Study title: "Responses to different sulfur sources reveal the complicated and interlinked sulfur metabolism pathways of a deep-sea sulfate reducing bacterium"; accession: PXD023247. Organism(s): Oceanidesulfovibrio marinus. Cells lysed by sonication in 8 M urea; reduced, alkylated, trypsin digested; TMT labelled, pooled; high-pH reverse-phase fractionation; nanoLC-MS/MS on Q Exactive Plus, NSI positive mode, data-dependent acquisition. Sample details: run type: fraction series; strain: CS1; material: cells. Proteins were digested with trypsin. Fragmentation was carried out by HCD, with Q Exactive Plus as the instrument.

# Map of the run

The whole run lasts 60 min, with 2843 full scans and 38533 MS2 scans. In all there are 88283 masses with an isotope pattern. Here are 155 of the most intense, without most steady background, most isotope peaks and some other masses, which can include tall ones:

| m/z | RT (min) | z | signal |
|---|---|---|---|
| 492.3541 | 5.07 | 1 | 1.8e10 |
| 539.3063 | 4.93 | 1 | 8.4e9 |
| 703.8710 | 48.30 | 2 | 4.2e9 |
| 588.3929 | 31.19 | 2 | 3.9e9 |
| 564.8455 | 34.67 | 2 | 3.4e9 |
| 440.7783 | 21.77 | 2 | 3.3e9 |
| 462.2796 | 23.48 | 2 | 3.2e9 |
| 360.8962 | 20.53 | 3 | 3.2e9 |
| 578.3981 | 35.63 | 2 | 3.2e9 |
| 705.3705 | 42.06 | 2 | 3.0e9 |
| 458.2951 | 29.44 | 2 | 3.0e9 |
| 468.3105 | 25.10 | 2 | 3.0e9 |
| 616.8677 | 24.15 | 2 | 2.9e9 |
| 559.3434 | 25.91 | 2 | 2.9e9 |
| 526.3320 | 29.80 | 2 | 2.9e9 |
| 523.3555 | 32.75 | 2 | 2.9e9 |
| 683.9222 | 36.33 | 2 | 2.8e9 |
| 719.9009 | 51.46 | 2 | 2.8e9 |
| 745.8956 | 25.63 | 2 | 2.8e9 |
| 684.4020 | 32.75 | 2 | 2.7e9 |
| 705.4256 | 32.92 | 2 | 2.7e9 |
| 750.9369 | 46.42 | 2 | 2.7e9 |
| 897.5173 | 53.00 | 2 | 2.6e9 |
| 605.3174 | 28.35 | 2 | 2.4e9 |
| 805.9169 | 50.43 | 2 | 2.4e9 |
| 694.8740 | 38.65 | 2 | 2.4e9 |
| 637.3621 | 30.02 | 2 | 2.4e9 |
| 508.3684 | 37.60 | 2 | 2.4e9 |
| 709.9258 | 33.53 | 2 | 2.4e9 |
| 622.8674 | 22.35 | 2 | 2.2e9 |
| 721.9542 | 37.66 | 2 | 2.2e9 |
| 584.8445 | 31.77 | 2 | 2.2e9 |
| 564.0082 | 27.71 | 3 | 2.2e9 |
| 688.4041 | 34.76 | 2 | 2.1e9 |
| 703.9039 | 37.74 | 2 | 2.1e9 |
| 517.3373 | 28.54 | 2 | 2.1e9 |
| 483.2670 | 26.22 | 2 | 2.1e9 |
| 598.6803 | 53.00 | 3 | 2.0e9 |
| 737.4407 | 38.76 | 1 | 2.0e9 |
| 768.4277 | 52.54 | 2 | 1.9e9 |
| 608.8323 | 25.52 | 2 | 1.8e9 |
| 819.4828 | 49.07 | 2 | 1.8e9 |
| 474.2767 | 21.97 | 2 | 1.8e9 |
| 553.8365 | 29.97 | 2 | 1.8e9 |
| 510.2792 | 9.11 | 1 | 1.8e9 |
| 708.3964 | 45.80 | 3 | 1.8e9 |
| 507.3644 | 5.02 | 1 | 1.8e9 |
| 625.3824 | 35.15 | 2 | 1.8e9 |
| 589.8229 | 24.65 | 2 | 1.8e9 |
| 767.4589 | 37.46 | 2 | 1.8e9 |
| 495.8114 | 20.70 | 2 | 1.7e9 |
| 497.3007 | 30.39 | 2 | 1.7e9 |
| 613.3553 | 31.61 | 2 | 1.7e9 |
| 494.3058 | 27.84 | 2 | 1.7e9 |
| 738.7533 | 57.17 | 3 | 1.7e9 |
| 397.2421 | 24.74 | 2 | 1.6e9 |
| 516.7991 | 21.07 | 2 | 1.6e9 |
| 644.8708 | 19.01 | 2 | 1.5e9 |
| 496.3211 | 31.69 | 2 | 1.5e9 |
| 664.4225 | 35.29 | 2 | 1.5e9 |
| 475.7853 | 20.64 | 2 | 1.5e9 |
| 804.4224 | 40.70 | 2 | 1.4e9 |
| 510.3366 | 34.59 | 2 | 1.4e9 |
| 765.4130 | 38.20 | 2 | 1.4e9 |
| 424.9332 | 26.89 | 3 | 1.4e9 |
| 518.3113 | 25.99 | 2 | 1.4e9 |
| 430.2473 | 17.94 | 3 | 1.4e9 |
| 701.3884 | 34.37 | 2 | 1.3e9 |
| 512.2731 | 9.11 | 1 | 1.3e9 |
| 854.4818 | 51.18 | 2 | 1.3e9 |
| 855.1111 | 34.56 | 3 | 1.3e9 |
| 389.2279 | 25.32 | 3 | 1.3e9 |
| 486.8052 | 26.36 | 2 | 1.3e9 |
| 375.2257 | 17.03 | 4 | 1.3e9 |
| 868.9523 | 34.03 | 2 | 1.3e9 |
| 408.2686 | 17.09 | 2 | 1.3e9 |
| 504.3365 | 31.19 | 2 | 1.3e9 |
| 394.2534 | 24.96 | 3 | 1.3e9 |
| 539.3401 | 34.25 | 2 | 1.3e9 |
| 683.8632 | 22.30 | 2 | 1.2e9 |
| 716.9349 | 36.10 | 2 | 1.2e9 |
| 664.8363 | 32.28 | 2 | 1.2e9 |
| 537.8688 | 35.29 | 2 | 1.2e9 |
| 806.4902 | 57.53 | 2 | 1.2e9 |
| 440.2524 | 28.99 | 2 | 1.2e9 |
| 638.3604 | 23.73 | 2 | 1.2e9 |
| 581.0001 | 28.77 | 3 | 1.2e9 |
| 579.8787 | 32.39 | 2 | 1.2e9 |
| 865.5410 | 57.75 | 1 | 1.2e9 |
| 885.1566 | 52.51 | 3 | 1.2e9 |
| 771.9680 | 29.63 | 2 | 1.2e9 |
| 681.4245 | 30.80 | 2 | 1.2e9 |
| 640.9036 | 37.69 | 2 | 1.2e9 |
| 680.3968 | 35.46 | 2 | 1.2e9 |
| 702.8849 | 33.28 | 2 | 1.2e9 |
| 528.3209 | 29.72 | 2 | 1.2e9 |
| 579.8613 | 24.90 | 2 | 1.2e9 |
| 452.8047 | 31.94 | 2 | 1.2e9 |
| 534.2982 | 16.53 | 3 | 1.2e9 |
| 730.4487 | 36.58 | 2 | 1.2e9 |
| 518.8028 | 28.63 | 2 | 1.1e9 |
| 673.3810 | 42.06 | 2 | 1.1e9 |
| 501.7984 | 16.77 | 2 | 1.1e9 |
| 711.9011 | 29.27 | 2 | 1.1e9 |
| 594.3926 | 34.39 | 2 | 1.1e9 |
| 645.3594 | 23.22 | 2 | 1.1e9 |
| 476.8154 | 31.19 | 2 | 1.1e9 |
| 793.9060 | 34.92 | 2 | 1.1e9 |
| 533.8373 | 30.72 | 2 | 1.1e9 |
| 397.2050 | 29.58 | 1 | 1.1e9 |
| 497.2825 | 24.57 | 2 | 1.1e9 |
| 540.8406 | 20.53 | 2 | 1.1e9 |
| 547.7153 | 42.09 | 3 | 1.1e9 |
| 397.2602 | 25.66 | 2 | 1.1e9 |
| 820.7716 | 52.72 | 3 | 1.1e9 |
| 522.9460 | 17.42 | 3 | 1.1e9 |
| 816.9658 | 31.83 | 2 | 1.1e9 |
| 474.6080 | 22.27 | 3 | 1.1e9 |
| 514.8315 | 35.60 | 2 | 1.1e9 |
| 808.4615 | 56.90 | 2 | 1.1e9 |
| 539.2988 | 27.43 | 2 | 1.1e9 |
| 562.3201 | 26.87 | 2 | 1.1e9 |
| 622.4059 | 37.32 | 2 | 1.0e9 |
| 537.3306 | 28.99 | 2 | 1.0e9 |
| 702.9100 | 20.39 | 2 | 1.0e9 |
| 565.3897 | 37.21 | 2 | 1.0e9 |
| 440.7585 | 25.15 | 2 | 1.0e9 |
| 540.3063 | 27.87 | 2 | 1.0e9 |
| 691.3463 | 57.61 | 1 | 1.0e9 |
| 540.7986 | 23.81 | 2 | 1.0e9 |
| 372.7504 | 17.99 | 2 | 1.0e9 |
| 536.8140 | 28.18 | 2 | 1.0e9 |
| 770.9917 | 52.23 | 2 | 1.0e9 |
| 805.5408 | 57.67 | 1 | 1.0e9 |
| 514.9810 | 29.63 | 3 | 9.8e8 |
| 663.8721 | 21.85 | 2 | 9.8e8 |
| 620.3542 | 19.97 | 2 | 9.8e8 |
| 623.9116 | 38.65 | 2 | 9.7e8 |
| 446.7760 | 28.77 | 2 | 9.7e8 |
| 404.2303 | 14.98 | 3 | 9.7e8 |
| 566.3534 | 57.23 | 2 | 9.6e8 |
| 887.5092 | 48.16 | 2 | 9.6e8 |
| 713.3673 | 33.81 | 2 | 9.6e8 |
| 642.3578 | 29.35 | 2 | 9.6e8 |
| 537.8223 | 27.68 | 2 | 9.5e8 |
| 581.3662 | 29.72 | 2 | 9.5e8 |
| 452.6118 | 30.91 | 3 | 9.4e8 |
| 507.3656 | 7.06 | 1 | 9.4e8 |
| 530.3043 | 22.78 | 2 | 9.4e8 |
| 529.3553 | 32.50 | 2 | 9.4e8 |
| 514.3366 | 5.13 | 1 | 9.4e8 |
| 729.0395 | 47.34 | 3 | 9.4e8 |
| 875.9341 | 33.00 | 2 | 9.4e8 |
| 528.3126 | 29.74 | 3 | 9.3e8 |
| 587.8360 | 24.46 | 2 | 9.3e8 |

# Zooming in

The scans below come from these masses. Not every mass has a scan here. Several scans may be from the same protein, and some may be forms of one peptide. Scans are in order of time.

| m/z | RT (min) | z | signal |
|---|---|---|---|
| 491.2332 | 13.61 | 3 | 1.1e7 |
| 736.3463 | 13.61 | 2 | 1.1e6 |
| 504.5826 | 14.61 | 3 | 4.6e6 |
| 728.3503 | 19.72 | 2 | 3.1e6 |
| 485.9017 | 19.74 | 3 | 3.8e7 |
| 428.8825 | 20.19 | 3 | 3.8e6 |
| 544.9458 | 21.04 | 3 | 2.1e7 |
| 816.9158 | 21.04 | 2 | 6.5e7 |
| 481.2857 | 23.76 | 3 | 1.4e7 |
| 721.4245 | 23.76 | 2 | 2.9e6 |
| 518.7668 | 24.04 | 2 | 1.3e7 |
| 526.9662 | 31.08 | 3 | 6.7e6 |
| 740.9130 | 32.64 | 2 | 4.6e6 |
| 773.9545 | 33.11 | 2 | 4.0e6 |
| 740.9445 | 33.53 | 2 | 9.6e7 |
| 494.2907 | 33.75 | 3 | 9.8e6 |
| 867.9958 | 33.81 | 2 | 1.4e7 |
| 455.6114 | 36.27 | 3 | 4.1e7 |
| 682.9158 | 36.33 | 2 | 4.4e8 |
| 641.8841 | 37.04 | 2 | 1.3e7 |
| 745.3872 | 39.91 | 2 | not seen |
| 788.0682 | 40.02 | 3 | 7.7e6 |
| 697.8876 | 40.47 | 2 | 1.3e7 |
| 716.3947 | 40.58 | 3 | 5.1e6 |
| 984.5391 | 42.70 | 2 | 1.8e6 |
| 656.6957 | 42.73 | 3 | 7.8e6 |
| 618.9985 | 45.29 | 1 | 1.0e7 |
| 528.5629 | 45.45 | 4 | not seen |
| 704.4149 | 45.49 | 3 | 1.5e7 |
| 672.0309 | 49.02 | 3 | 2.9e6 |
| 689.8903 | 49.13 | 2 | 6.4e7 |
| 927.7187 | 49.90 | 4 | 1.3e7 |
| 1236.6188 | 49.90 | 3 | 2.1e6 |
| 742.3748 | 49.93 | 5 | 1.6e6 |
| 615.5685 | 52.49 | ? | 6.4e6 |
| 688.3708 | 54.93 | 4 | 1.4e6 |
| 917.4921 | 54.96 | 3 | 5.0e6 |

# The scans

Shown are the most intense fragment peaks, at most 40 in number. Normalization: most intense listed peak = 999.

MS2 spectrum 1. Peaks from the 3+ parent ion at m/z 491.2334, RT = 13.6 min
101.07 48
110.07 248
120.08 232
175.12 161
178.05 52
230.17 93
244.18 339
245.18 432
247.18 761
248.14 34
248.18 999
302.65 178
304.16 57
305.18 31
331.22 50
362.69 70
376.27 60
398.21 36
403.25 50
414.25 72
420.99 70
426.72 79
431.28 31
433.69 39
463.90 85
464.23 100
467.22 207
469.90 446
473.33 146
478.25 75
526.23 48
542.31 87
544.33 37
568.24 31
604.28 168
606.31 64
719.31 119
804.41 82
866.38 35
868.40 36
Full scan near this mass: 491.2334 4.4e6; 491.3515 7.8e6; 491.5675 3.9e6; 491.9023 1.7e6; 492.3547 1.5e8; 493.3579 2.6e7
Explained peaks: 175.12 y1 +R; 304.16 y2 +E; 467.22 y3 +Y; 604.28 y4 +H; 302.65 y4(2+); 719.31 y5 +D; 866.38 y6 +F; 433.69 y6(2+); 331.22 b1 +[TMT6plex]-T; 478.25 b2 +M[Oxidation]; 606.31 b3 +Q; 868.40 b5 +FD; 414.25 b2-64; 542.31 b3-64; 804.41 b5-64; 469.90 precursor-64(3+); 101.07 imm(Q); 110.07 imm(H); 120.08 imm(F); 230.17 tag ion
Rank 1: [TMT6plex]-TM[Oxidation]QFDHYER
Estimated confidence: 0.99
Alternative assignments: -
Protein: Elongation factor G (fusA, A0A6P1ZH09)

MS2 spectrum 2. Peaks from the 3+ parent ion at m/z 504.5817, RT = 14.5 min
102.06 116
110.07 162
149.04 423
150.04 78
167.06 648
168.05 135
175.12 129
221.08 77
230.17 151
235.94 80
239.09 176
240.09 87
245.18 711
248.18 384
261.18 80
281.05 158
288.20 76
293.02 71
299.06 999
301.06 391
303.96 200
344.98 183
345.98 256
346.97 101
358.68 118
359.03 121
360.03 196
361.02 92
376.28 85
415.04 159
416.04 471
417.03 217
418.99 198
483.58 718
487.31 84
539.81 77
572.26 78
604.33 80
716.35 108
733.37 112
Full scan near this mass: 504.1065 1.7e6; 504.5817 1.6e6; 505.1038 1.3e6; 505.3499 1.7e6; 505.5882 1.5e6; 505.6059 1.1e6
Explained peaks: no ion series assigned
Rank 1: unidentified

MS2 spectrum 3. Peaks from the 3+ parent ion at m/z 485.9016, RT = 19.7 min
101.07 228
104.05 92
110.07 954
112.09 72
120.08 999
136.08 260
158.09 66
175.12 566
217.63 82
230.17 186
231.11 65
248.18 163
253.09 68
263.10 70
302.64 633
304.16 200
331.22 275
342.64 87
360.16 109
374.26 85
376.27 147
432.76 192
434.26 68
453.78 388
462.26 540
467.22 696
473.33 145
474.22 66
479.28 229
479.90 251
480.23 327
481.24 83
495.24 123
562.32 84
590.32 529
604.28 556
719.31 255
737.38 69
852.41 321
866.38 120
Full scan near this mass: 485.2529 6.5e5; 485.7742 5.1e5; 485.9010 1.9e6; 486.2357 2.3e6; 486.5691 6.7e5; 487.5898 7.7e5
Relative to scan 1, this peptide measures about 16.00 Da lighter. The peaks in common include scan 1's b1, y1, y2, y3, y4, y4(2+), y5 and y6. Moved by the same mass: that scan's b2 to 462.26, b3 to 590.32, b5 to 852.41.
Explained peaks: 175.12 y1 +R; 304.16 y2 +E; 467.22 y3 +Y; 604.28 y4 +H; 302.64 y4(2+); 719.31 y5 +D; 360.16 y5(2+); 866.38 y6 +F; 331.22 b1 +[TMT6plex]-T; 462.26 b2 +M; 590.32 b3 +Q; 737.38 b4 +F; 852.41 b5 +D; 495.24 b6(2+) +H; 158.09 y1-17; 434.26 a2; 562.32 a3; 479.90 precursor-18(3+); 480.23 precursor-17(3+); 253.09 int(DH); 263.10 int(FD); 101.07 imm(Q); 104.05 imm(M); 110.07 imm(H); 112.09 imm(R-17); 120.08 imm(F); 136.08 imm(Y); 230.17 tag ion
Rank 1: [TMT6plex]-TMQFDHYER
Estimated confidence: 0.99
Alternative assignments: -
Protein: Elongation factor G (fusA, A0A6P1ZH09)

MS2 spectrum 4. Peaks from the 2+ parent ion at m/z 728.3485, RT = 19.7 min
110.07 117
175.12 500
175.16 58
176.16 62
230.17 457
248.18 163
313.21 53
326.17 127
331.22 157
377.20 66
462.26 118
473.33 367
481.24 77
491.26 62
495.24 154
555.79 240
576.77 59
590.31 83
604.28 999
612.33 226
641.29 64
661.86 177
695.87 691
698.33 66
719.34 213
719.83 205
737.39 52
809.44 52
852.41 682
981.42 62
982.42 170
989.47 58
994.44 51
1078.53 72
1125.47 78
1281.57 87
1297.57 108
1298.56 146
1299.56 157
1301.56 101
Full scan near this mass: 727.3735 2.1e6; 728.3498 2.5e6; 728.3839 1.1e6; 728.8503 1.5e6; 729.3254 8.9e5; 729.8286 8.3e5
Same neutral mass as scan 3, at another charge and at about the same time. The peaks in common include that scan's b1, b2, b3, b4, b5, b6(2+), y1 and y4.
Explained peaks: 175.12 y1 +R; 604.28 y4 +HYE; 994.44 y7 +QFD; 1125.47 y8 +M; 331.22 b1 +[TMT6plex]-T; 462.26 b2 +M; 590.31 b3 +Q; 737.39 b4 +F; 852.41 b5 +D; 989.47 b6 +H; 495.24 b6(2+); 576.77 b7(2+) +Y; 1281.57 b8 +E; 641.29 b8(2+); 719.34 precursor-18(2+); 719.83 precursor-17(2+); 110.07 imm(H); 230.17 tag ion
Rank 1: [TMT6plex]-TMQFDHYER
Estimated confidence: 0.99
Alternative assignments: -
Protein: Elongation factor G (fusA, A0A6P1ZH09)

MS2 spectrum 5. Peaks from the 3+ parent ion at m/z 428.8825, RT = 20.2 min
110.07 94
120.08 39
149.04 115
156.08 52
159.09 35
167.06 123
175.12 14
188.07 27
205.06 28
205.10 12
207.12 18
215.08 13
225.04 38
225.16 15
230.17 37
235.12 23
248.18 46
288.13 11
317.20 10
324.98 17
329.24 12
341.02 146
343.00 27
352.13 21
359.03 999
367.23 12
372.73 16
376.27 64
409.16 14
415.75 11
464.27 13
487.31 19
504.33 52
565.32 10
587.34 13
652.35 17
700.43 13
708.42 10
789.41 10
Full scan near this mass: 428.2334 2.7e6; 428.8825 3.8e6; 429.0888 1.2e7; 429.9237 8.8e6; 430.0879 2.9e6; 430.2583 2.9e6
Explained peaks: 205.10 y1 +W; 317.20 b1 +[TMT6plex]-S; 464.27 b2 +F; 565.32 b3 +T; 652.35 b4 +S; 789.41 b5 +H; 110.07 imm(H); 120.08 imm(F); 159.09 imm(W); 230.17 tag ion
Rank 1: [TMT6plex]-SFTSHPHGW
Estimated confidence: 0.85
Alternative assignments: -
Protein: Putative sulfate exporter family transporter (DQK91_12760, A0A6P1ZIS2)

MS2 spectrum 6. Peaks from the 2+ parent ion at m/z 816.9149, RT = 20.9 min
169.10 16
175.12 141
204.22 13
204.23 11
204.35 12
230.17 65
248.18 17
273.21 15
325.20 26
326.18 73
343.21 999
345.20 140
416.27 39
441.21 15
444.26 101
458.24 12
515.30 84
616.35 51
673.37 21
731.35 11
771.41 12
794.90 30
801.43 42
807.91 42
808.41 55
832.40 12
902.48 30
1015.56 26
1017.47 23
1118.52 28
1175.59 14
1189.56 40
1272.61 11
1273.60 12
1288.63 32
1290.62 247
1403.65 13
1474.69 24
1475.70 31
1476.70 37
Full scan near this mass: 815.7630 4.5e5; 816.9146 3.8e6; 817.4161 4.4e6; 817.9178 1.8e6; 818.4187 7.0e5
Explained peaks: 175.12 y1 +R; 343.21 y3 +PA; 458.24 y4 +D; 731.35 y6 +LC[Carbamidomethyl]; 832.40 y7 +T; 1017.47 y9 +GQ; 1118.52 y10 +T; 1189.56 y11 +A; 1288.63 y12 +V; 345.20 b1 +[TMT6plex]-D; 444.26 b2 +V; 515.30 b3 +A; 616.35 b4 +T; 673.37 b5 +G; 801.43 b6 +Q; 902.48 b7 +T; 1015.56 b8 +L; 1175.59 b9 +C[Carbamidomethyl]; 1290.62 b10 +D; 325.20 y3-18; 326.18 y3-17; 441.21 y4-17; 1272.61 b10-18; 1273.60 b10-17; 416.27 a2; 807.91 precursor-18(2+); 808.41 precursor-17(2+); 169.10 int(PA); 230.17 tag ion
Rank 1: [TMT6plex]-DVATGQTLC[Carbamidomethyl]DPAR
Estimated confidence: 0.99
Alternative assignments: -
Protein: Elongation factor G (fusA, A0A6P1ZH09)

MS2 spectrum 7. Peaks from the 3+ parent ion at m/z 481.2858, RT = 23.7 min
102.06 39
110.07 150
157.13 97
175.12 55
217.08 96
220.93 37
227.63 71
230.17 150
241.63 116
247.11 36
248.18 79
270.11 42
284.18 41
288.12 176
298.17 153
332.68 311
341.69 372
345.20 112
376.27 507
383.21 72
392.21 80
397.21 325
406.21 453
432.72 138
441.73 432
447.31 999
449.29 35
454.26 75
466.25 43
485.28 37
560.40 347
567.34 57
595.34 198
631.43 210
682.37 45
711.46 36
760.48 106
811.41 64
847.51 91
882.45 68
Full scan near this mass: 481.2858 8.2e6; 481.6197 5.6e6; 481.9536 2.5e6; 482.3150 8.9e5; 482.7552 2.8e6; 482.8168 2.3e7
Explained peaks: 376.27 y1 +K[TMT6plex]; 447.31 y2 +A; 560.40 y3 +L; 631.43 y4 +A; 760.48 y5 +E; 847.51 y6 +S; 345.20 b1 +[TMT6plex]-D; 241.63 b2(2+) +H; 595.34 b3 +L; 298.17 b3(2+); 682.37 b4 +S; 341.69 b4(2+); 811.41 b5 +E; 406.21 b5(2+); 882.45 b6 +A; 441.73 b6(2+); 332.68 b4-18(2+); 397.21 b5-18(2+); 432.72 b6-18(2+); 454.26 a2; 567.34 a3; 217.08 int(SE); 270.11 int(SEA-18); 288.12 int(SEA); 102.06 imm(E); 110.07 imm(H); 230.17 tag ion
Rank 1: [TMT6plex]-DHLSEALAK[TMT6plex]
Estimated confidence: 0.99
Alternative assignments: -
Protein: Elongation factor G (fusA, A0A6P1ZH09)

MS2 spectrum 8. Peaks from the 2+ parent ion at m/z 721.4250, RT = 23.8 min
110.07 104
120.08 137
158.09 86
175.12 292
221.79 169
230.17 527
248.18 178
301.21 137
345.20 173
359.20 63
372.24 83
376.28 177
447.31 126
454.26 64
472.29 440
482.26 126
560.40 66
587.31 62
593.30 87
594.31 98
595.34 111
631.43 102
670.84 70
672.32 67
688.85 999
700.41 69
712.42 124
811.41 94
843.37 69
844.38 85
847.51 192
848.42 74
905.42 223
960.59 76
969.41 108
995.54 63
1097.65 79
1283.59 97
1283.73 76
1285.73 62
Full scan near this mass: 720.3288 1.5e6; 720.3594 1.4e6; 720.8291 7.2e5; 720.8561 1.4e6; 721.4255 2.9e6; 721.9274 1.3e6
The same neutral mass as scan 7, at another charge and at about the same time. The peaks in common include that scan's b1, b3, b5, y1, y2, y3, y4 and y6.
Explained peaks: 376.28 y1 +K[TMT6plex]; 447.31 y2 +A; 560.40 y3 +L; 631.43 y4 +A; 847.51 y6 +SE; 960.59 y7 +L; 1097.65 y8 +H; 345.20 b1 +[TMT6plex]-D; 482.26 b2 +H; 595.34 b3 +L; 811.41 b5 +SE; 995.54 b7 +AL; 472.29 y7-17(2+); 454.26 a2; 712.42 precursor-18(2+); 110.07 imm(H); 230.17 tag ion
Rank 1: [TMT6plex]-DHLSEALAK[TMT6plex]
Estimated confidence: 0.99
Alternative assignments: -
Protein: Elongation factor G (fusA, A0A6P1ZH09)

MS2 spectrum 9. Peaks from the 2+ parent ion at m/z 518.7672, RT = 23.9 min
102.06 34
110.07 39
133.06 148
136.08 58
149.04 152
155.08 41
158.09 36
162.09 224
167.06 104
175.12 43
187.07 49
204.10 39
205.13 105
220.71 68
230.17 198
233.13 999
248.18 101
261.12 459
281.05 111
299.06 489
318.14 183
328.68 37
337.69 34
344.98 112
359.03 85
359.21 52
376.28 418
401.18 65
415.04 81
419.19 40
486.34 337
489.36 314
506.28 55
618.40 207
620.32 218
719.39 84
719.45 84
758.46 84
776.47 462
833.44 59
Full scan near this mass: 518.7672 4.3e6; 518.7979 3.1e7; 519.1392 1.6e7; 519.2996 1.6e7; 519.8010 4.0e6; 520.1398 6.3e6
Explained peaks: 133.06 y1 +N; 204.10 y2 +A; 318.14 y3 +N; 359.21 b1 +[TMT6plex]-E; 506.28 b2 +F; 620.32 b3 +N; 719.39 b4 +V; 833.44 b5 +N; 187.07 y2-17; 102.06 imm(E); 230.17 tag ion
Rank 1: [TMT6plex]-EFNVNAN
Estimated confidence: 0.75
Alternative assignments: -
Protein: Elongation factor G (fusA, A0A6P1ZH09), if the peptide is right

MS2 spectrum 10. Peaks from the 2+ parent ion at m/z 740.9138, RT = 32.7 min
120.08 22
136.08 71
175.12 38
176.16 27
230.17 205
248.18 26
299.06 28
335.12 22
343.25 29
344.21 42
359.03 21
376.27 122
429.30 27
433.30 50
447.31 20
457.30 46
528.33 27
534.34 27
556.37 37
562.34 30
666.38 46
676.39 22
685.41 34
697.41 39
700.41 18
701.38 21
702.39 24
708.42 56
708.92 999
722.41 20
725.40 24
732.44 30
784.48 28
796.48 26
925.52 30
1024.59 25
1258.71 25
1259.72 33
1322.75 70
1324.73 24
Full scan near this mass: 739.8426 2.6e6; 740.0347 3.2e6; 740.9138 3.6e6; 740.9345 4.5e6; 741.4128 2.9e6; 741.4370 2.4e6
Explained peaks: 175.12 y1 +R; 120.08 imm(F); 230.17 tag ion
Rank 1: [TMT6plex]-M[Oxidation]QQAVAIFATR
Estimated confidence: 0.35
Alternative assignments: [TMT6plex]-NLLDFSRTER selected as M+1, probability 0.20
Protein: Polysaccharide biosynthesis tyrosine autokinase (E8L03_20185, A0ABX6NK86), if the peptide is right

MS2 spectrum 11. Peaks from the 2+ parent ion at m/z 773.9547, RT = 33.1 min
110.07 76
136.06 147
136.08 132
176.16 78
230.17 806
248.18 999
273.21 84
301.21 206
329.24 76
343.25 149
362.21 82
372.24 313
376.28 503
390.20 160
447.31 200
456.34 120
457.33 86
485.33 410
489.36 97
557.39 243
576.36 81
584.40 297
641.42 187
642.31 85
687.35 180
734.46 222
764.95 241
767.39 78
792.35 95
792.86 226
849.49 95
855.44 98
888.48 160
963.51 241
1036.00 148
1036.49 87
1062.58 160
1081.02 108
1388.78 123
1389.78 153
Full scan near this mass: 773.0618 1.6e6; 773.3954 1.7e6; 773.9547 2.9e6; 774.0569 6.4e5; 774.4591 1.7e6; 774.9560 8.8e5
Explained peaks: 376.28 y1 +K[TMT6plex]; 447.31 y2 +A; 576.36 y3 +E; 963.51 y6 +GW[Oxidation]Q; 1062.58 y7 +V; 301.21 b1 +[TMT6plex]-A; 372.24 b2 +A; 485.33 b3 +I; 584.40 b4 +V; 641.42 b5 +G; 888.48 y5-18; 273.21 a1; 457.33 a3; 764.95 precursor-18(2+); 230.17 tag ion
Rank 1: [TMT6plex]-AAIVGW[Oxidation]QEAK[TMT6plex]
Estimated confidence: 0.75
Alternative assignments: -
Protein: Putative sulfate exporter family transporter (DQK91_12760, A0A6P1ZIS2), if the peptide is right

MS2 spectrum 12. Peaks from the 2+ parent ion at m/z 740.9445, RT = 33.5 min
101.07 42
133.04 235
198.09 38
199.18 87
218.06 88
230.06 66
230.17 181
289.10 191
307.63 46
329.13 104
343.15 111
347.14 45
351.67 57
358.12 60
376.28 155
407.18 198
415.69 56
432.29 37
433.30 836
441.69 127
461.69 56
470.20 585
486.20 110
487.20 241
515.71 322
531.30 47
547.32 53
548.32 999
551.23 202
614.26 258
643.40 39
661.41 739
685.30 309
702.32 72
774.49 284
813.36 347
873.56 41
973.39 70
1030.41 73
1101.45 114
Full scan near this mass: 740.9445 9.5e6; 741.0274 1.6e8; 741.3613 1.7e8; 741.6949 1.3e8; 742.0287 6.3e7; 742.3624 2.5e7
Explained peaks: 376.28 y1 +K[TMT6plex]; 230.17 tag ion
Rank 1: [TMT6plex]-LAAEYNTLK[TMT6plex]
Estimated confidence: 0.60
Alternative assignments: -
Protein: Polysaccharide biosynthesis tyrosine autokinase (E8L03_20185, A0ABX6NK86), if the peptide is right

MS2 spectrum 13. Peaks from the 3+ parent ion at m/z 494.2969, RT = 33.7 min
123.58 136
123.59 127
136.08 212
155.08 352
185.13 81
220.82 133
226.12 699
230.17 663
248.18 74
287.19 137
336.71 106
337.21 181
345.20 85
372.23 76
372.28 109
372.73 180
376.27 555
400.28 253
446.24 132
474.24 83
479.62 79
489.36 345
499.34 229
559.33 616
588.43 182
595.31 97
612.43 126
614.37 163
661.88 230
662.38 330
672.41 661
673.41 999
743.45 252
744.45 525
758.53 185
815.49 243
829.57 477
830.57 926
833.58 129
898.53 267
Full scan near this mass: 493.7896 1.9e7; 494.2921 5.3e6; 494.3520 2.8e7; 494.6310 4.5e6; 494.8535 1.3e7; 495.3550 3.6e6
Explained peaks: 376.27 y1 +K[TMT6plex]; 489.36 y2 +L; 614.37 b4; 287.19 y3-17(2+); 136.08 imm(Y); 230.17 tag ion
Rank 1: [TMT6plex]-LAAEYNTLK[TMT6plex]
Estimated confidence: 0.90
Alternative assignments: -
Protein: Polysaccharide biosynthesis tyrosine autokinase (E8L03_20185, A0ABX6NK86)

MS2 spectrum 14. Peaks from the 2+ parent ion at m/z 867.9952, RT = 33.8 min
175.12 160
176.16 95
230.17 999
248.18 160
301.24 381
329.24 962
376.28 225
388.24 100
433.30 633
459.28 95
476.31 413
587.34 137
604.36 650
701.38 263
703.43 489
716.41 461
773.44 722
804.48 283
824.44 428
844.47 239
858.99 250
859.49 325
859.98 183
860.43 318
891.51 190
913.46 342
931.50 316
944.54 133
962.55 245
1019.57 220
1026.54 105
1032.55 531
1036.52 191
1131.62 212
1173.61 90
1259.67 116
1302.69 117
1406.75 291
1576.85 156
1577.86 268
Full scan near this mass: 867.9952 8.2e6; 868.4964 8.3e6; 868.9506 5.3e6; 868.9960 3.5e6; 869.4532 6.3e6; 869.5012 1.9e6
Explained peaks: 376.28 y1 +K[TMT6plex]; 433.30 y2 +G; 716.41 y5 +PGE; 773.44 y6 +G; 844.47 y7 +A; 931.50 y8 +S; 1032.55 y9 +T; 1131.62 y10 +V; 1259.67 y11 +Q; 1406.75 y12 +F; 329.24 b1 +[TMT6plex]-V; 476.31 b2 +F; 604.36 b3 +Q; 703.43 b4 +V; 804.48 b5 +T; 891.51 b6 +S; 962.55 b7 +A; 1019.57 b8 +G; 1302.69 b11 +PGE; 587.34 b3-17; 944.54 b7-18; 301.24 a1; 858.99 precursor-18(2+); 859.49 precursor-17(2+); 230.17 tag ion
Rank 1: [TMT6plex]-VFQVTSAGPGEGK[TMT6plex]
Estimated confidence: 0.99
Alternative assignments: -
Protein: Polysaccharide biosynthesis tyrosine autokinase (E8L03_20185, A0ABX6NK86)
Likely co-fragmented peptide: [TMT6plex]-GTAQNPDIFFQNR, charge 2, m/z 868.95; its peaks: 175.12 y1; 388.24 b2; 459.28 b3; 701.38 b5; 824.44 y6; 913.46 b7; 1026.54 b8; 1036.52 y8; 1173.61 b9

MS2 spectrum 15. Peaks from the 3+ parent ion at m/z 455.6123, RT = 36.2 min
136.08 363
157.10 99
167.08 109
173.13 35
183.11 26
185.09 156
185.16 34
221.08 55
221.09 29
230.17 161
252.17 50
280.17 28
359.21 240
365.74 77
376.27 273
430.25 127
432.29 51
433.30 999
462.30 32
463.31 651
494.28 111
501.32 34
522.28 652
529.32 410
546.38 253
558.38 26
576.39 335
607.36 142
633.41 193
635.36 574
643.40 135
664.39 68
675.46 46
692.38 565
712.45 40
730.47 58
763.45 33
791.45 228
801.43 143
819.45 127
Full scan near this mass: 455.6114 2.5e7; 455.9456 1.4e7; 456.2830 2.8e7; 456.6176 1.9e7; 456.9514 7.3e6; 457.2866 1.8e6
Explained peaks: 376.27 y1 +K[TMT6plex]; 433.30 y2 +G; 546.38 y3 +I; 633.41 y4 +S; 730.47 y5 +P; 365.74 y5(2+); 359.21 b1 +[TMT6plex]-E; 522.28 b2 +Y; 635.36 b3 +I; 819.45 b5 +PS; 712.45 y5-18; 801.43 b5-18; 494.28 a2; 607.36 a3; 791.45 a5; 157.10 int(PS-28); 167.08 int(PS-18); 185.09 int(PS); 136.08 imm(Y); 230.17 tag ion
Rank 1: [TMT6plex]-EYIPSIGK[TMT6plex]
Estimated confidence: 0.99
Alternative assignments: -
Protein: Elongation factor G (fusA, A0A6P1ZH09)

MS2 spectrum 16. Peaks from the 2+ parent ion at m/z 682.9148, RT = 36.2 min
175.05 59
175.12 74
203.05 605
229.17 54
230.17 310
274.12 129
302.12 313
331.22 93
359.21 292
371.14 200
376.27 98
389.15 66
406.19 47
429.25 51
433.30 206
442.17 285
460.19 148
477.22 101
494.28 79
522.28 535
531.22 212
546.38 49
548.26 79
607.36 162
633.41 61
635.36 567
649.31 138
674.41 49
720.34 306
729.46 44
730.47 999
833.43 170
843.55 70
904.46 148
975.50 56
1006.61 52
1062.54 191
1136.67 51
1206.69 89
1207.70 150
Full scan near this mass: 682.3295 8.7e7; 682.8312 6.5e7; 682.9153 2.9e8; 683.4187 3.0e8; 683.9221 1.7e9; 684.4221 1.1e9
Same neutral mass as scan 15, in a different charge state and at about the same time. Shared peaks include scan 15's b1, b2, b3, y1, y2, y3, y4 and y5.
Explained peaks: 376.27 y1 +K[TMT6plex]; 433.30 y2 +G; 546.38 y3 +I; 633.41 y4 +S; 730.47 y5 +P; 843.55 y6 +I; 1006.61 y7 +Y; 359.21 b1 +[TMT6plex]-E; 522.28 b2 +Y; 635.36 b3 +I; 331.22 a1; 494.28 a2; 607.36 a3; 230.17 tag ion
Rank 1: [TMT6plex]-EYIPSIGK[TMT6plex]
Estimated confidence: 0.99
Alternative assignments: -
Protein: Elongation factor G (fusA, A0A6P1ZH09)

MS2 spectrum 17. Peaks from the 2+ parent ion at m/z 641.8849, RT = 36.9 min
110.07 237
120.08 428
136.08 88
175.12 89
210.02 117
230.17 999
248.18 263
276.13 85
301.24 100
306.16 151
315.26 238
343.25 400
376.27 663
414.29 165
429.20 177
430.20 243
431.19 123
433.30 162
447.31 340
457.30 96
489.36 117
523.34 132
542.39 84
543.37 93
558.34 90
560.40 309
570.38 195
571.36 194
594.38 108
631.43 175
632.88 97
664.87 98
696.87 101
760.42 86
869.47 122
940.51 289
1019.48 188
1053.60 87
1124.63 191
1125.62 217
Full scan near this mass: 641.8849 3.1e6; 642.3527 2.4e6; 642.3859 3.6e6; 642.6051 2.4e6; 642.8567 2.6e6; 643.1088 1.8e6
Explained peaks: 376.27 y1 +K[TMT6plex]; 523.34 y2 +F; 594.38 y3 +A; 869.47 y6 +GSM; 940.51 y7 +A; 343.25 b1 +[TMT6plex]-I; 414.29 b2 +A; 558.34 b4 +GS; 760.42 b6 +MA; 315.26 a1; 632.88 precursor-18(2+); 120.08 imm(F); 230.17 tag ion
Rank 1: [TMT6plex]-IAGSMAFK[TMT6plex]
Estimated confidence: 0.99
Alternative assignments: -
Protein: Elongation factor G (fusA, A0A6P1ZH09)

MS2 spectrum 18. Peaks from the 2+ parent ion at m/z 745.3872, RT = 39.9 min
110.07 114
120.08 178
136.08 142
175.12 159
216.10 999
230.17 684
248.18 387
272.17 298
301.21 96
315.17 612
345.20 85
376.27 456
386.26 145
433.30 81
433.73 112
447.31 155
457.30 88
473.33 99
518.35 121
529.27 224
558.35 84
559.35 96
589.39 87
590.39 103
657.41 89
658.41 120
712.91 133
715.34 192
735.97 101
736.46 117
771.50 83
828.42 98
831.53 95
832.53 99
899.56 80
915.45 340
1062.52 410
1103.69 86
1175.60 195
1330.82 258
Explained peaks: 175.12 y1 +R; 272.17 y2 +P; 529.27 y4 +QE; 715.34 y6 +AD; 828.42 y7 +L; 915.45 y8 +S; 1062.52 y9 +F; 1175.60 y10 +L; 216.10 b2 +TN; 315.17 b3 +V; 120.08 imm(F)
Rank 1: TNVLFSLADQEPR
Estimated confidence: 0.99
Alternative assignments: -
Protein: Polysaccharide biosynthesis tyrosine autokinase (E8L03_20185, A0ABX6NK86)

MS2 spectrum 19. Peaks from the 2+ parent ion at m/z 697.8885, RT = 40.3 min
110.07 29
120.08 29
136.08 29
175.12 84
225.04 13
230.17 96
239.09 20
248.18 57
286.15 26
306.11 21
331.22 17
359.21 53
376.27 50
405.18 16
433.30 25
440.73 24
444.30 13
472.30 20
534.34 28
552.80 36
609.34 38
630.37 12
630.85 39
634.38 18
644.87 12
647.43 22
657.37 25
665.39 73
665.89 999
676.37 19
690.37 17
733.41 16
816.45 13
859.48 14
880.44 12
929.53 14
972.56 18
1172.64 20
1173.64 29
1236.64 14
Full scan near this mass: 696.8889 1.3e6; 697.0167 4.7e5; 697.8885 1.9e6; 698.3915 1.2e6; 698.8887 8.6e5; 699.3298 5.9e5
Explained peaks: 175.12 y1 +R; 359.21 b1 +[TMT6plex]-E; 472.30 b2 +I; 733.41 b4 +FN; 880.44 b5 +M[Oxidation]; 286.15 y2-17; 859.48 y7-64; 972.56 y8-64; 816.45 b5-64; 929.53 b6-64; 331.22 a1; 444.30 a2; 665.89 precursor-64(2+); 120.08 imm(F); 230.17 tag ion
Rank 1: [TMT6plex]-EIFNM[Oxidation]LVQR
Estimated confidence: 0.90
Alternative assignments: -
Protein: Polysaccharide biosynthesis tyrosine autokinase (E8L03_20185, A0ABX6NK86)

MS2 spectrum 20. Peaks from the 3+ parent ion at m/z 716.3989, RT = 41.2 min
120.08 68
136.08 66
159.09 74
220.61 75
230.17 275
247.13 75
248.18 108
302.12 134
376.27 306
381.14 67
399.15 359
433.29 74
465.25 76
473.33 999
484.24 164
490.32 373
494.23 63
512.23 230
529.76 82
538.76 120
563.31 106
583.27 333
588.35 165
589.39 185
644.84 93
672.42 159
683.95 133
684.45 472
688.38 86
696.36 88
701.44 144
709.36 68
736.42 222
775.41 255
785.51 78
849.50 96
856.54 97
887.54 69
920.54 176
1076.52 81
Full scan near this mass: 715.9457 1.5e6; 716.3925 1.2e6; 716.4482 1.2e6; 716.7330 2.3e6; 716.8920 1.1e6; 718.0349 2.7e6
Explained peaks: 376.27 y1 +K[TMT6plex]; 473.33 y2 +P; 588.35 y3 +D; 701.44 y4 +I; 887.54 y6 +SV; 688.38 b5; 775.41 b6 +S; 1076.52 b9 +PGM[Oxidation]; 302.12 int(PGM[Oxidation]); 230.17 tag ion
Rank 1: [TMT6plex]-GVTSNSPGM[Oxidation]LASVIDPK[TMT6plex]
Estimated confidence: 0.99
Alternative assignments: -
Protein: Polysaccharide biosynthesis tyrosine autokinase (E8L03_20185, A0ABX6NK86)

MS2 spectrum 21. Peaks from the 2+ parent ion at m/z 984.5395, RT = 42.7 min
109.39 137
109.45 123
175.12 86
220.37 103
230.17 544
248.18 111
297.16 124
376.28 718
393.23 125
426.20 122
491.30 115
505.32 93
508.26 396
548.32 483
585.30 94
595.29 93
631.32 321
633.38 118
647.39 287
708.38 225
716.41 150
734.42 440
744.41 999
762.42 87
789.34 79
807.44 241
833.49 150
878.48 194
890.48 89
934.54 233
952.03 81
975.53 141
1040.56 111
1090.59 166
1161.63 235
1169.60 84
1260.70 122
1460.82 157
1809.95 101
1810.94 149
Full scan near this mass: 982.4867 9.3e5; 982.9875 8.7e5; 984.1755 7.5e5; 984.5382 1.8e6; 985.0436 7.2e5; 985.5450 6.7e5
Explained peaks: 376.28 y1 +K[TMT6plex]; 505.32 y2 +E; 633.38 y3 +Q; 762.42 y4 +E; 890.48 y5 +Q; 1090.59 y7 +SL; 1161.63 y8 +A; 1260.70 y9 +V; 1460.82 y11 +SL; 393.23 b1 +[TMT6plex]-Y; 508.26 b2 +D; 595.29 b3 +S; 708.38 b4 +L; 807.44 b5 +V; 878.48 b6 +A; 744.41 y4-18; 975.53 precursor-18(2+); 230.17 tag ion
Rank 1: [TMT6plex]-YDSLVASLQEQEK[TMT6plex]
Estimated confidence: 0.99
Alternative assignments: -
Protein: Polysaccharide biosynthesis tyrosine autokinase (E8L03_20185, A0ABX6NK86)

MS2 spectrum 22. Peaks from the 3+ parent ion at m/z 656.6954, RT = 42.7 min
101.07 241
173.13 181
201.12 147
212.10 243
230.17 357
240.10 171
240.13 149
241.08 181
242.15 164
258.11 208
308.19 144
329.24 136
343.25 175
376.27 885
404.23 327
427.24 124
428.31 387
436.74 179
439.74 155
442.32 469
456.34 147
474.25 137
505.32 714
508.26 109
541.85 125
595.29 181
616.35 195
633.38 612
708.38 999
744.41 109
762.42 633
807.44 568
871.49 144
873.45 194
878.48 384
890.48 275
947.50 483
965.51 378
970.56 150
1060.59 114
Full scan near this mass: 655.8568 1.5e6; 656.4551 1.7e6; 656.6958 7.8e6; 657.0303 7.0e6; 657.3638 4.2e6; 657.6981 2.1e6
Same neutral mass as scan 21, at another charge and at about the same time. The peaks in common include scan 21's b4, b5, b6, y1, y2, y3, y4 and y5.
Explained peaks: 376.27 y1 +K[TMT6plex]; 505.32 y2 +E; 633.38 y3 +Q; 762.42 y4 +E; 890.48 y5 +Q; 508.26 b2 +[TMT6plex]-YD; 595.29 b3 +S; 708.38 b4 +L; 807.44 b5 +V; 878.48 b6 +A; 965.51 b7 +S; 616.35 y3-17; 308.19 y3-18(2+); 744.41 y4-18; 873.45 y5-17; 436.74 y5-18(2+); 947.50 b7-18; 1060.59 b8-18; 173.13 int(SL-28); 201.12 int(SL); 240.10 int(QE-18); 242.15 int(LQ); 258.11 int(QE); 101.07 imm(Q); 230.17 tag ion
Rank 1: [TMT6plex]-YDSLVASLQEQEK[TMT6plex]
Estimated confidence: 0.99
Alternative assignments: -
Protein: Polysaccharide biosynthesis tyrosine autokinase (E8L03_20185, A0ABX6NK86)

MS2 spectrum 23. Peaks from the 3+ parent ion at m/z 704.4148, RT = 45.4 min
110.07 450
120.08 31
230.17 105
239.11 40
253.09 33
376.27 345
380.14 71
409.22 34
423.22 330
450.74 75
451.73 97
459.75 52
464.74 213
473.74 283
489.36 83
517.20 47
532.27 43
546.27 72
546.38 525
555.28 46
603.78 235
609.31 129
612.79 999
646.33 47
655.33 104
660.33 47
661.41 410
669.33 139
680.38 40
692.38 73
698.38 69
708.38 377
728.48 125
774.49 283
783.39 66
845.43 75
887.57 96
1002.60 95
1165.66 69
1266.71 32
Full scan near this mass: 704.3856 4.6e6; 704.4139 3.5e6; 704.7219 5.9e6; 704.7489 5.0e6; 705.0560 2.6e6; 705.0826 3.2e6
Explained peaks: 376.27 y1 +K[TMT6plex]; 728.48 y5; 692.38 b10(2+); 110.07 imm(H); 120.08 imm(F); 230.17 tag ion
Rank 1: [TMT6plex]-LVQITFEAHDPALAK[TMT6plex]
Estimated confidence: 0.60
Alternative assignments: -
Protein: Polysaccharide biosynthesis tyrosine autokinase (E8L03_20185, A0ABX6NK86), if the peptide is right
Likely co-fragmented peptide: [TMT6plex]-DTYVHTYDILDGIK[TMT6plex], charge 3, m/z 704.39; its peaks: 489.36 y2; 546.38 y3; 609.31 b3; 661.41 y4; 708.38 b4; 774.49 y5; 845.43 b5; 887.57 y6; 1002.60 y7; 1165.66 y8; 1266.71 y9

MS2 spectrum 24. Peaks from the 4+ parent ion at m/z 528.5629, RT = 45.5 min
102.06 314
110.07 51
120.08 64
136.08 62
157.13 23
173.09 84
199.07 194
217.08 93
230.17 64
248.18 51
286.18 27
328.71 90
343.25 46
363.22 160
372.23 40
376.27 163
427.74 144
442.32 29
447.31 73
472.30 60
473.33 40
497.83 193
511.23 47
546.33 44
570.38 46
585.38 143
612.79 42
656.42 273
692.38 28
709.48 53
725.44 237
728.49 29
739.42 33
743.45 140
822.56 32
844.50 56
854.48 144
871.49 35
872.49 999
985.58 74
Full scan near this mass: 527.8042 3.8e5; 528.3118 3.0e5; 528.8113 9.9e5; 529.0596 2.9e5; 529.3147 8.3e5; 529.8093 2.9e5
Explained peaks: 376.27 y1 +K[TMT6plex]; 447.31 y2 +A; 728.49 y5 +PAL; 343.25 b1 +[TMT6plex]-L; 442.32 b2 +V; 570.38 b3 +Q; 692.38 b10(2+); 102.06 imm(E); 110.07 imm(H); 120.08 imm(F); 230.17 tag ion
Rank 1: [TMT6plex]-LVQITFEAHDPALAK[TMT6plex]
Estimated confidence: 0.90
Alternative assignments: -
Protein: Polysaccharide biosynthesis tyrosine autokinase (E8L03_20185, A0ABX6NK86)

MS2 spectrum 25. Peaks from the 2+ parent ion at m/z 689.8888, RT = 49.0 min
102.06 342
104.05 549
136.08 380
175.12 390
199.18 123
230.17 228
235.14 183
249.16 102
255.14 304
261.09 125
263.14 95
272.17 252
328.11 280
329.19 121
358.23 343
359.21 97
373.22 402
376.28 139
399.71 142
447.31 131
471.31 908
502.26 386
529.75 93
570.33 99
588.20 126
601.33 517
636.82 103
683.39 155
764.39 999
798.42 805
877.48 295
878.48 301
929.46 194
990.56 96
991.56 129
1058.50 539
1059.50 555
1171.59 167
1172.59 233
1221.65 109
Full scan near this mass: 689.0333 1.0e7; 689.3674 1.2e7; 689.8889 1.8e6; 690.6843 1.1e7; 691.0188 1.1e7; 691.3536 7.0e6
Explained peaks: 175.12 y1 +R; 359.21 b1 +[TMT6plex]-E; 102.06 imm(E); 104.05 imm(M); 230.17 tag ion
Rank 1: [TMT6plex]-EIFNMLVQR
Estimated confidence: 0.55
Alternative assignments: -
Protein: Polysaccharide biosynthesis tyrosine autokinase (E8L03_20185, A0ABX6NK86), if the peptide is right

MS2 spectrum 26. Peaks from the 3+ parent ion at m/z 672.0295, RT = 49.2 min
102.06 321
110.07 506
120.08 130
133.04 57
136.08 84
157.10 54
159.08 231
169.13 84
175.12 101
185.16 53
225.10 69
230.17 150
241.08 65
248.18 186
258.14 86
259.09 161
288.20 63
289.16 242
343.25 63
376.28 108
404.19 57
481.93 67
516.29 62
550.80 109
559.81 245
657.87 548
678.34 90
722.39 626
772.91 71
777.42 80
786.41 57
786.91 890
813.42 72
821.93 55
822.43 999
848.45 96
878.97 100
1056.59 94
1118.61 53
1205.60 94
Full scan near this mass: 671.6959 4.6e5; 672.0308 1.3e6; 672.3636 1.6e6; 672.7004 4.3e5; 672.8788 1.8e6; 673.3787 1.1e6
Explained peaks: no ion series assigned
Rank 1: no reliable match

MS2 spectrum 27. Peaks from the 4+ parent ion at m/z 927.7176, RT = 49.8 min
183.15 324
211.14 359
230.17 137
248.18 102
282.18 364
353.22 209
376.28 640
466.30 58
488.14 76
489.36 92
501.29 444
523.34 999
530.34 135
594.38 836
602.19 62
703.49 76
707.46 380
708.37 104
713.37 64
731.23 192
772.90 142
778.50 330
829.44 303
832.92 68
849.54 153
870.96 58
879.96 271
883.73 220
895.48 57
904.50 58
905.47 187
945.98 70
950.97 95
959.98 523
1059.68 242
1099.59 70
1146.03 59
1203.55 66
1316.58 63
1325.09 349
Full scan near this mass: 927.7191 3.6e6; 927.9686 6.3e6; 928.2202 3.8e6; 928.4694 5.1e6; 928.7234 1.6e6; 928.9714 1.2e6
Explained peaks: 376.28 y1 +K[TMT6plex]; 523.34 y2 +F; 594.38 y3 +A; 707.46 y4 +L; 778.50 y5 +A; 849.54 y6 +A; 1059.68 y8 +PL; 530.34 y8(2+); 501.29 b3 +[TMT6plex]-GVD; 713.37 b5 +PD; 708.37 b9(2+); 772.90 b10(2+) +E; 829.44 b11(2+) +I; 879.96 b12(2+) +T; 959.98 b13(2+) +C[Carbamidomethyl]; 1146.03 b16(2+) +PC[Carbamidomethyl]D; 1203.55 b17(2+) +D; 1325.09 b19(2+) +NE; 870.96 b12-18(2+); 950.97 b13-18(2+); 1316.58 b19-17(2+); 183.15 int(PL-28); 211.14 int(PL); 282.18 int(PLA); 353.22 int(PLAA); 466.30 int(PLAAL); 488.14 int(PC[Carbamidomethyl]DD); 602.19 int(PC[Carbamidomethyl]DDN); 731.23 int(PC[Carbamidomethyl]DDNE); 230.17 tag ion
Rank 1: [TMT6plex]-GVDPDDETK[TMT6plex]EITC[Carbamidomethyl]PC[Carbamidomethyl]DDNEPLAALAFK[TMT6plex]
Estimated confidence: 0.99
Alternative assignments: -
Protein: Elongation factor G (fusA, A0A6P1ZH09)

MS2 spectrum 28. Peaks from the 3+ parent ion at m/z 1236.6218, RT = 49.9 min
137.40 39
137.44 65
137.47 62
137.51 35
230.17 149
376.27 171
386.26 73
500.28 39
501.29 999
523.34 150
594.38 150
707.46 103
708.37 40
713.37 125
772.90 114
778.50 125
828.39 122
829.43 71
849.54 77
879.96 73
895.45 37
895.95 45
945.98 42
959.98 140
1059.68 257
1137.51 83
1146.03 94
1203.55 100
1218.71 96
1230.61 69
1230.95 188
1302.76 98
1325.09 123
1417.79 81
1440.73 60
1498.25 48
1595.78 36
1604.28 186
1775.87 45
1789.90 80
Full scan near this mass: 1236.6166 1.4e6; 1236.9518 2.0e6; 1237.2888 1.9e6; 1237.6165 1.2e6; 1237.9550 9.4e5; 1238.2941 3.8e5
The same neutral mass as scan 27, at another charge and at about the same time. Recurring here: scan 27's b19(2+), y1, y2, y3, y4, y5, y6 and y8.
Explained peaks: 376.27 y1 +K[TMT6plex]; 523.34 y2 +F; 594.38 y3 +A; 707.46 y4 +L; 778.50 y5 +A; 849.54 y6 +A; 1059.68 y8 +PL; 1302.76 y10 +NE; 1417.79 y11 +D; 1789.90 y14 +PC[Carbamidomethyl]D; 895.45 y14(2+); 1440.73 y21(2+); 1498.25 y22(2+) +D; 1604.28 y24(2+) +PD; 386.26 b2 +[TMT6plex]-GV; 501.29 b3 +D; 713.37 b5 +PD; 828.39 b6 +D; 708.37 b9(2+) +ETK[TMT6plex]; 772.90 b10(2+) +E; 829.43 b11(2+) +I; 879.96 b12(2+) +T; 959.98 b13(2+) +C[Carbamidomethyl]; 1146.03 b16(2+) +PC[Carbamidomethyl]D; 1203.55 b17(2+) +D; 1325.09 b19(2+) +NE; 1595.78 y24-17(2+); 1137.51 b16-17(2+); 1230.61 precursor-18(3+); 1230.95 precursor-17(3+); 230.17 tag ion; 895.95 y14(2+) M+1
Rank 1: [TMT6plex]-GVDPDDETK[TMT6plex]EITC[Carbamidomethyl]PC[Carbamidomethyl]DDNEPLAALAFK[TMT6plex]
Estimated confidence: 0.99
Alternative assignments: -
Protein: Elongation factor G (fusA, A0A6P1ZH09)

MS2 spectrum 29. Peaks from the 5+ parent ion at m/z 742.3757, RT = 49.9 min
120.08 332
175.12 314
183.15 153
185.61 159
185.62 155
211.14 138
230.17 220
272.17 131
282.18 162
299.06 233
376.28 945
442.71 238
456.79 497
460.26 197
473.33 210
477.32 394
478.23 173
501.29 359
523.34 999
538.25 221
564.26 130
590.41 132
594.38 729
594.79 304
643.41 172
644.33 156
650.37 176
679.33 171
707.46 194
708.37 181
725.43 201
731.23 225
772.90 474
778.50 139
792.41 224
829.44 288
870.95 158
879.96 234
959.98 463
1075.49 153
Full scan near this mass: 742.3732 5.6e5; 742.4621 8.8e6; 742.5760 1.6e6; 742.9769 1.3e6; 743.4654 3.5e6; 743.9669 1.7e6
The same neutral mass as scan 27, in a different charge state and at about the same time. The peaks in common include scan 27's b11(2+), b12(2+), b13(2+), y1, y2, y3, y4 and y5.
Explained peaks: 376.28 y1 +K[TMT6plex]; 523.34 y2 +F; 594.38 y3 +A; 707.46 y4 +L; 778.50 y5 +A; 501.29 b3 +[TMT6plex]-GVD; 708.37 b9(2+); 772.90 b10(2+) +E; 829.44 b11(2+) +I; 879.96 b12(2+) +T; 959.98 b13(2+) +C[Carbamidomethyl]; 870.95 b12-18(2+); 183.15 int(PL-28); 211.14 int(PL); 282.18 int(PLA); 731.23 int(PC[Carbamidomethyl]DDNE); 120.08 imm(F); 230.17 tag ion
Rank 1: [TMT6plex]-GVDPDDETK[TMT6plex]EITC[Carbamidomethyl]PC[Carbamidomethyl]DDNEPLAALAFK[TMT6plex]
Estimated confidence: 0.90
Alternative assignments: -
Protein: Elongation factor G (fusA, A0A6P1ZH09)

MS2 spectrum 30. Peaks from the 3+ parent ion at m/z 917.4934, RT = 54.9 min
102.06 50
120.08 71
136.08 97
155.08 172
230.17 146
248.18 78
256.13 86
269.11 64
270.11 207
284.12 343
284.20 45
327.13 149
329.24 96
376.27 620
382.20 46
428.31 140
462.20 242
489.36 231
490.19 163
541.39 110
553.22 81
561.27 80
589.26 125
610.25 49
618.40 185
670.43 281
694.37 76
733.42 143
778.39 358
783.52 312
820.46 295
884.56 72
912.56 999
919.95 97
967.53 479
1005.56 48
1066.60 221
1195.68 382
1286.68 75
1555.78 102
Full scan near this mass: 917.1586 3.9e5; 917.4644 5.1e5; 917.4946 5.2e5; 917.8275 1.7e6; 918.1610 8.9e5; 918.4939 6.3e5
Explained peaks: 376.27 y1 +K[TMT6plex]; 489.36 y2 +I; 618.40 y3 +E; 733.42 y4 +D; 820.46 y5 +S; 967.53 y6 +F; 1066.60 y7 +V; 1286.68 y9 +GY; 1555.78 y12 +PGD; 778.39 y12(2+); 919.95 y15(2+) +PGE; 329.24 b1 +[TMT6plex]-V; 428.31 b2 +V; 541.39 b3 +L; 670.43 b4 +E; 783.52 b5 +L; 912.56 b6 +E; 1195.68 b9 +PGE; 884.56 a6; 155.08 int(PG); 270.11 int(PGD); 284.12 int(EPG); 327.13 int(PGDG); 490.19 int(PGDGY); 553.22 int(PGEPGD); 589.26 int(PGDGYV); 102.06 imm(E); 120.08 imm(F); 136.08 imm(Y); 230.17 tag ion
Rank 1: [TMT6plex]-VVLELEPGEPGDGYVFSDEIK[TMT6plex]
Estimated confidence: 0.99
Alternative assignments: -
Protein: Elongation factor G (fusA, A0A6P1ZH09)

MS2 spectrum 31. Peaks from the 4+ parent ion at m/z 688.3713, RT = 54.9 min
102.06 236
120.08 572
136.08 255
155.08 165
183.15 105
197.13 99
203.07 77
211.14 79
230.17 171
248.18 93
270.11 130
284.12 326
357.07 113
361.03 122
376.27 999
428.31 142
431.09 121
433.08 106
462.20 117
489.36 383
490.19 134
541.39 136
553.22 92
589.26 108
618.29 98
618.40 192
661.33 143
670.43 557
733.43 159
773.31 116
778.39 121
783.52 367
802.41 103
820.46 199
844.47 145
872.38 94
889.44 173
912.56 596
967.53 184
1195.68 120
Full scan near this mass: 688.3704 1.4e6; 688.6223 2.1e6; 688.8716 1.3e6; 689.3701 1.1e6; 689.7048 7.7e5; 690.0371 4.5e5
The same neutral mass as scan 30, in a different charge state and at about the same time. Shared peaks include scan 30's b9, y1, y2, y3, y4, y5, y6 and y12(2+).
Explained peaks: 376.27 y1 +K[TMT6plex]; 489.36 y2 +I; 618.40 y3 +E; 733.43 y4 +D; 820.46 y5 +S; 967.53 y6 +F; 778.39 y12(2+); 428.31 b2 +[TMT6plex]-VV; 541.39 b3 +L; 670.43 b4 +E; 783.52 b5 +L; 912.56 b6 +E; 1195.68 b9 +PGE; 155.08 int(PG); 203.07 int(SD); 270.11 int(PGD); 284.12 int(EPG); 490.19 int(PGDGY); 553.22 int(PGEPGD); 589.26 int(PGDGYV); 102.06 imm(E); 120.08 imm(F); 136.08 imm(Y); 230.17 tag ion
Rank 1: [TMT6plex]-VVLELEPGEPGDGYVFSDEIK[TMT6plex]
Estimated confidence: 0.99
Alternative assignments: -
Protein: Elongation factor G (fusA, A0A6P1ZH09)

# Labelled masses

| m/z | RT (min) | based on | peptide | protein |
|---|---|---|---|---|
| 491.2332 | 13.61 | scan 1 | [TMT6plex]-TM[Oxidation]QFDHYER | fusA |
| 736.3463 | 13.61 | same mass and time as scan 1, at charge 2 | [TMT6plex]-TM[Oxidation]QFDHYER | fusA |
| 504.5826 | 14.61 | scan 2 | not assigned | - |
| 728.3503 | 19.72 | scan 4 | [TMT6plex]-TMQFDHYER | fusA |
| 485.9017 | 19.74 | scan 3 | [TMT6plex]-TMQFDHYER | fusA |
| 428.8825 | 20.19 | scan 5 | [TMT6plex]-SFTSHPHGW | Putative sulfate exporter family transporter (A0A6P1ZIS2) |
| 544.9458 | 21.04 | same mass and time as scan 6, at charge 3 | [TMT6plex]-DVATGQTLC[Carbamidomethyl]DPAR | fusA |
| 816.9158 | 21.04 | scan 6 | [TMT6plex]-DVATGQTLC[Carbamidomethyl]DPAR | fusA |
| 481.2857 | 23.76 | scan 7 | [TMT6plex]-DHLSEALAK[TMT6plex] | fusA |
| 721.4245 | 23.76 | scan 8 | [TMT6plex]-DHLSEALAK[TMT6plex] | fusA |
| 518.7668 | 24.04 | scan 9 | [TMT6plex]-EFNVNAN (uncertain) | fusA, if the peptide is right |
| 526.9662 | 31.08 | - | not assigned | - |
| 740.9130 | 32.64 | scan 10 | [TMT6plex]-M[Oxidation]QQAVAIFATR (only a guess) | Polysaccharide biosynthesis tyrosine autokinase (A0ABX6NK86), if the peptide is right |
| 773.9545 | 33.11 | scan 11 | [TMT6plex]-AAIVGW[Oxidation]QEAK[TMT6plex] (uncertain) | Putative sulfate exporter family transporter (A0A6P1ZIS2), if the peptide is right |
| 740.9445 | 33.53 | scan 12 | [TMT6plex]-LAAEYNTLK[TMT6plex] (uncertain) | Polysaccharide biosynthesis tyrosine autokinase (A0ABX6NK86), if the peptide is right |
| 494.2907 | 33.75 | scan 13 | [TMT6plex]-LAAEYNTLK[TMT6plex] | Polysaccharide biosynthesis tyrosine autokinase (A0ABX6NK86) |
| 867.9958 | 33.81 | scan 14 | [TMT6plex]-VFQVTSAGPGEGK[TMT6plex] | Polysaccharide biosynthesis tyrosine autokinase (A0ABX6NK86) |
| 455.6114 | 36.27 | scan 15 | [TMT6plex]-EYIPSIGK[TMT6plex] | fusA |
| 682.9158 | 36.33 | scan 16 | [TMT6plex]-EYIPSIGK[TMT6plex] | fusA |
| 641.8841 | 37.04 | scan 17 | [TMT6plex]-IAGSMAFK[TMT6plex] | fusA |
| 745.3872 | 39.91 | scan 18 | TNVLFSLADQEPR | Polysaccharide biosynthesis tyrosine autokinase (A0ABX6NK86) |
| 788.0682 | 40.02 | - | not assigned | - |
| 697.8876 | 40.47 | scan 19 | [TMT6plex]-EIFNM[Oxidation]LVQR | Polysaccharide biosynthesis tyrosine autokinase (A0ABX6NK86) |
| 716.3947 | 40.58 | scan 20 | [TMT6plex]-GVTSNSPGM[Oxidation]LASVIDPK[TMT6plex] | Polysaccharide biosynthesis tyrosine autokinase (A0ABX6NK86) |
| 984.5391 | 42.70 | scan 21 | [TMT6plex]-YDSLVASLQEQEK[TMT6plex] | Polysaccharide biosynthesis tyrosine autokinase (A0ABX6NK86) |
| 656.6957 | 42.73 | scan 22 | [TMT6plex]-YDSLVASLQEQEK[TMT6plex] | Polysaccharide biosynthesis tyrosine autokinase (A0ABX6NK86) |
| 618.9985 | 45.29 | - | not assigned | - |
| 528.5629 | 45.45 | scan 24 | [TMT6plex]-LVQITFEAHDPALAK[TMT6plex] | Polysaccharide biosynthesis tyrosine autokinase (A0ABX6NK86) |
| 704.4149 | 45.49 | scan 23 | [TMT6plex]-LVQITFEAHDPALAK[TMT6plex] (uncertain) | Polysaccharide biosynthesis tyrosine autokinase (A0ABX6NK86), if the peptide is right |
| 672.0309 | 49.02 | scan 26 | not assigned | - |
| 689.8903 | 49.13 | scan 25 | [TMT6plex]-EIFNMLVQR (uncertain) | Polysaccharide biosynthesis tyrosine autokinase (A0ABX6NK86), if the peptide is right |
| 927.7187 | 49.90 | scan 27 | [TMT6plex]-GVDPDDETK[TMT6plex]EITC[Carbamidomethyl]PC[Carbamidomethyl]DDNEPLAALAFK[TMT6plex] | fusA |
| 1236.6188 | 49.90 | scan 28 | [TMT6plex]-GVDPDDETK[TMT6plex]EITC[Carbamidomethyl]PC[Carbamidomethyl]DDNEPLAALAFK[TMT6plex] | fusA |
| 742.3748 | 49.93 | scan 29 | [TMT6plex]-GVDPDDETK[TMT6plex]EITC[Carbamidomethyl]PC[Carbamidomethyl]DDNEPLAALAFK[TMT6plex] | fusA |
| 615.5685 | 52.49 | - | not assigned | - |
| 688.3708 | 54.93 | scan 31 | [TMT6plex]-VVLELEPGEPGDGYVFSDEIK[TMT6plex] | fusA |
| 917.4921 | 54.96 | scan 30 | [TMT6plex]-VVLELEPGEPGDGYVFSDEIK[TMT6plex] | fusA |

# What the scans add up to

- Scans 1, 3, 4, 6, 7, 8, 15, 16, 17, 27, 28, 29, 30 and 31: 7 peptides of Elongation factor G (fusA, A0A6P1ZH09). These scans cover residues 290-316, 383-395, 422-430, 510-530, 537-544, 584-591 and 670-678 of its 693 residues. Scan 9 may belong here too.
- Scans 13, 14, 18, 19, 20, 21, 22 and 24: 7 peptides of Polysaccharide biosynthesis tyrosine autokinase (E8L03_20185, A0ABX6NK86). These scans cover residues 175-189, 371-383, 391-399, 407-415, 499-515 and 527-552 of its 750 residues. Scans 10, 12, 23 and 25 may belong here too.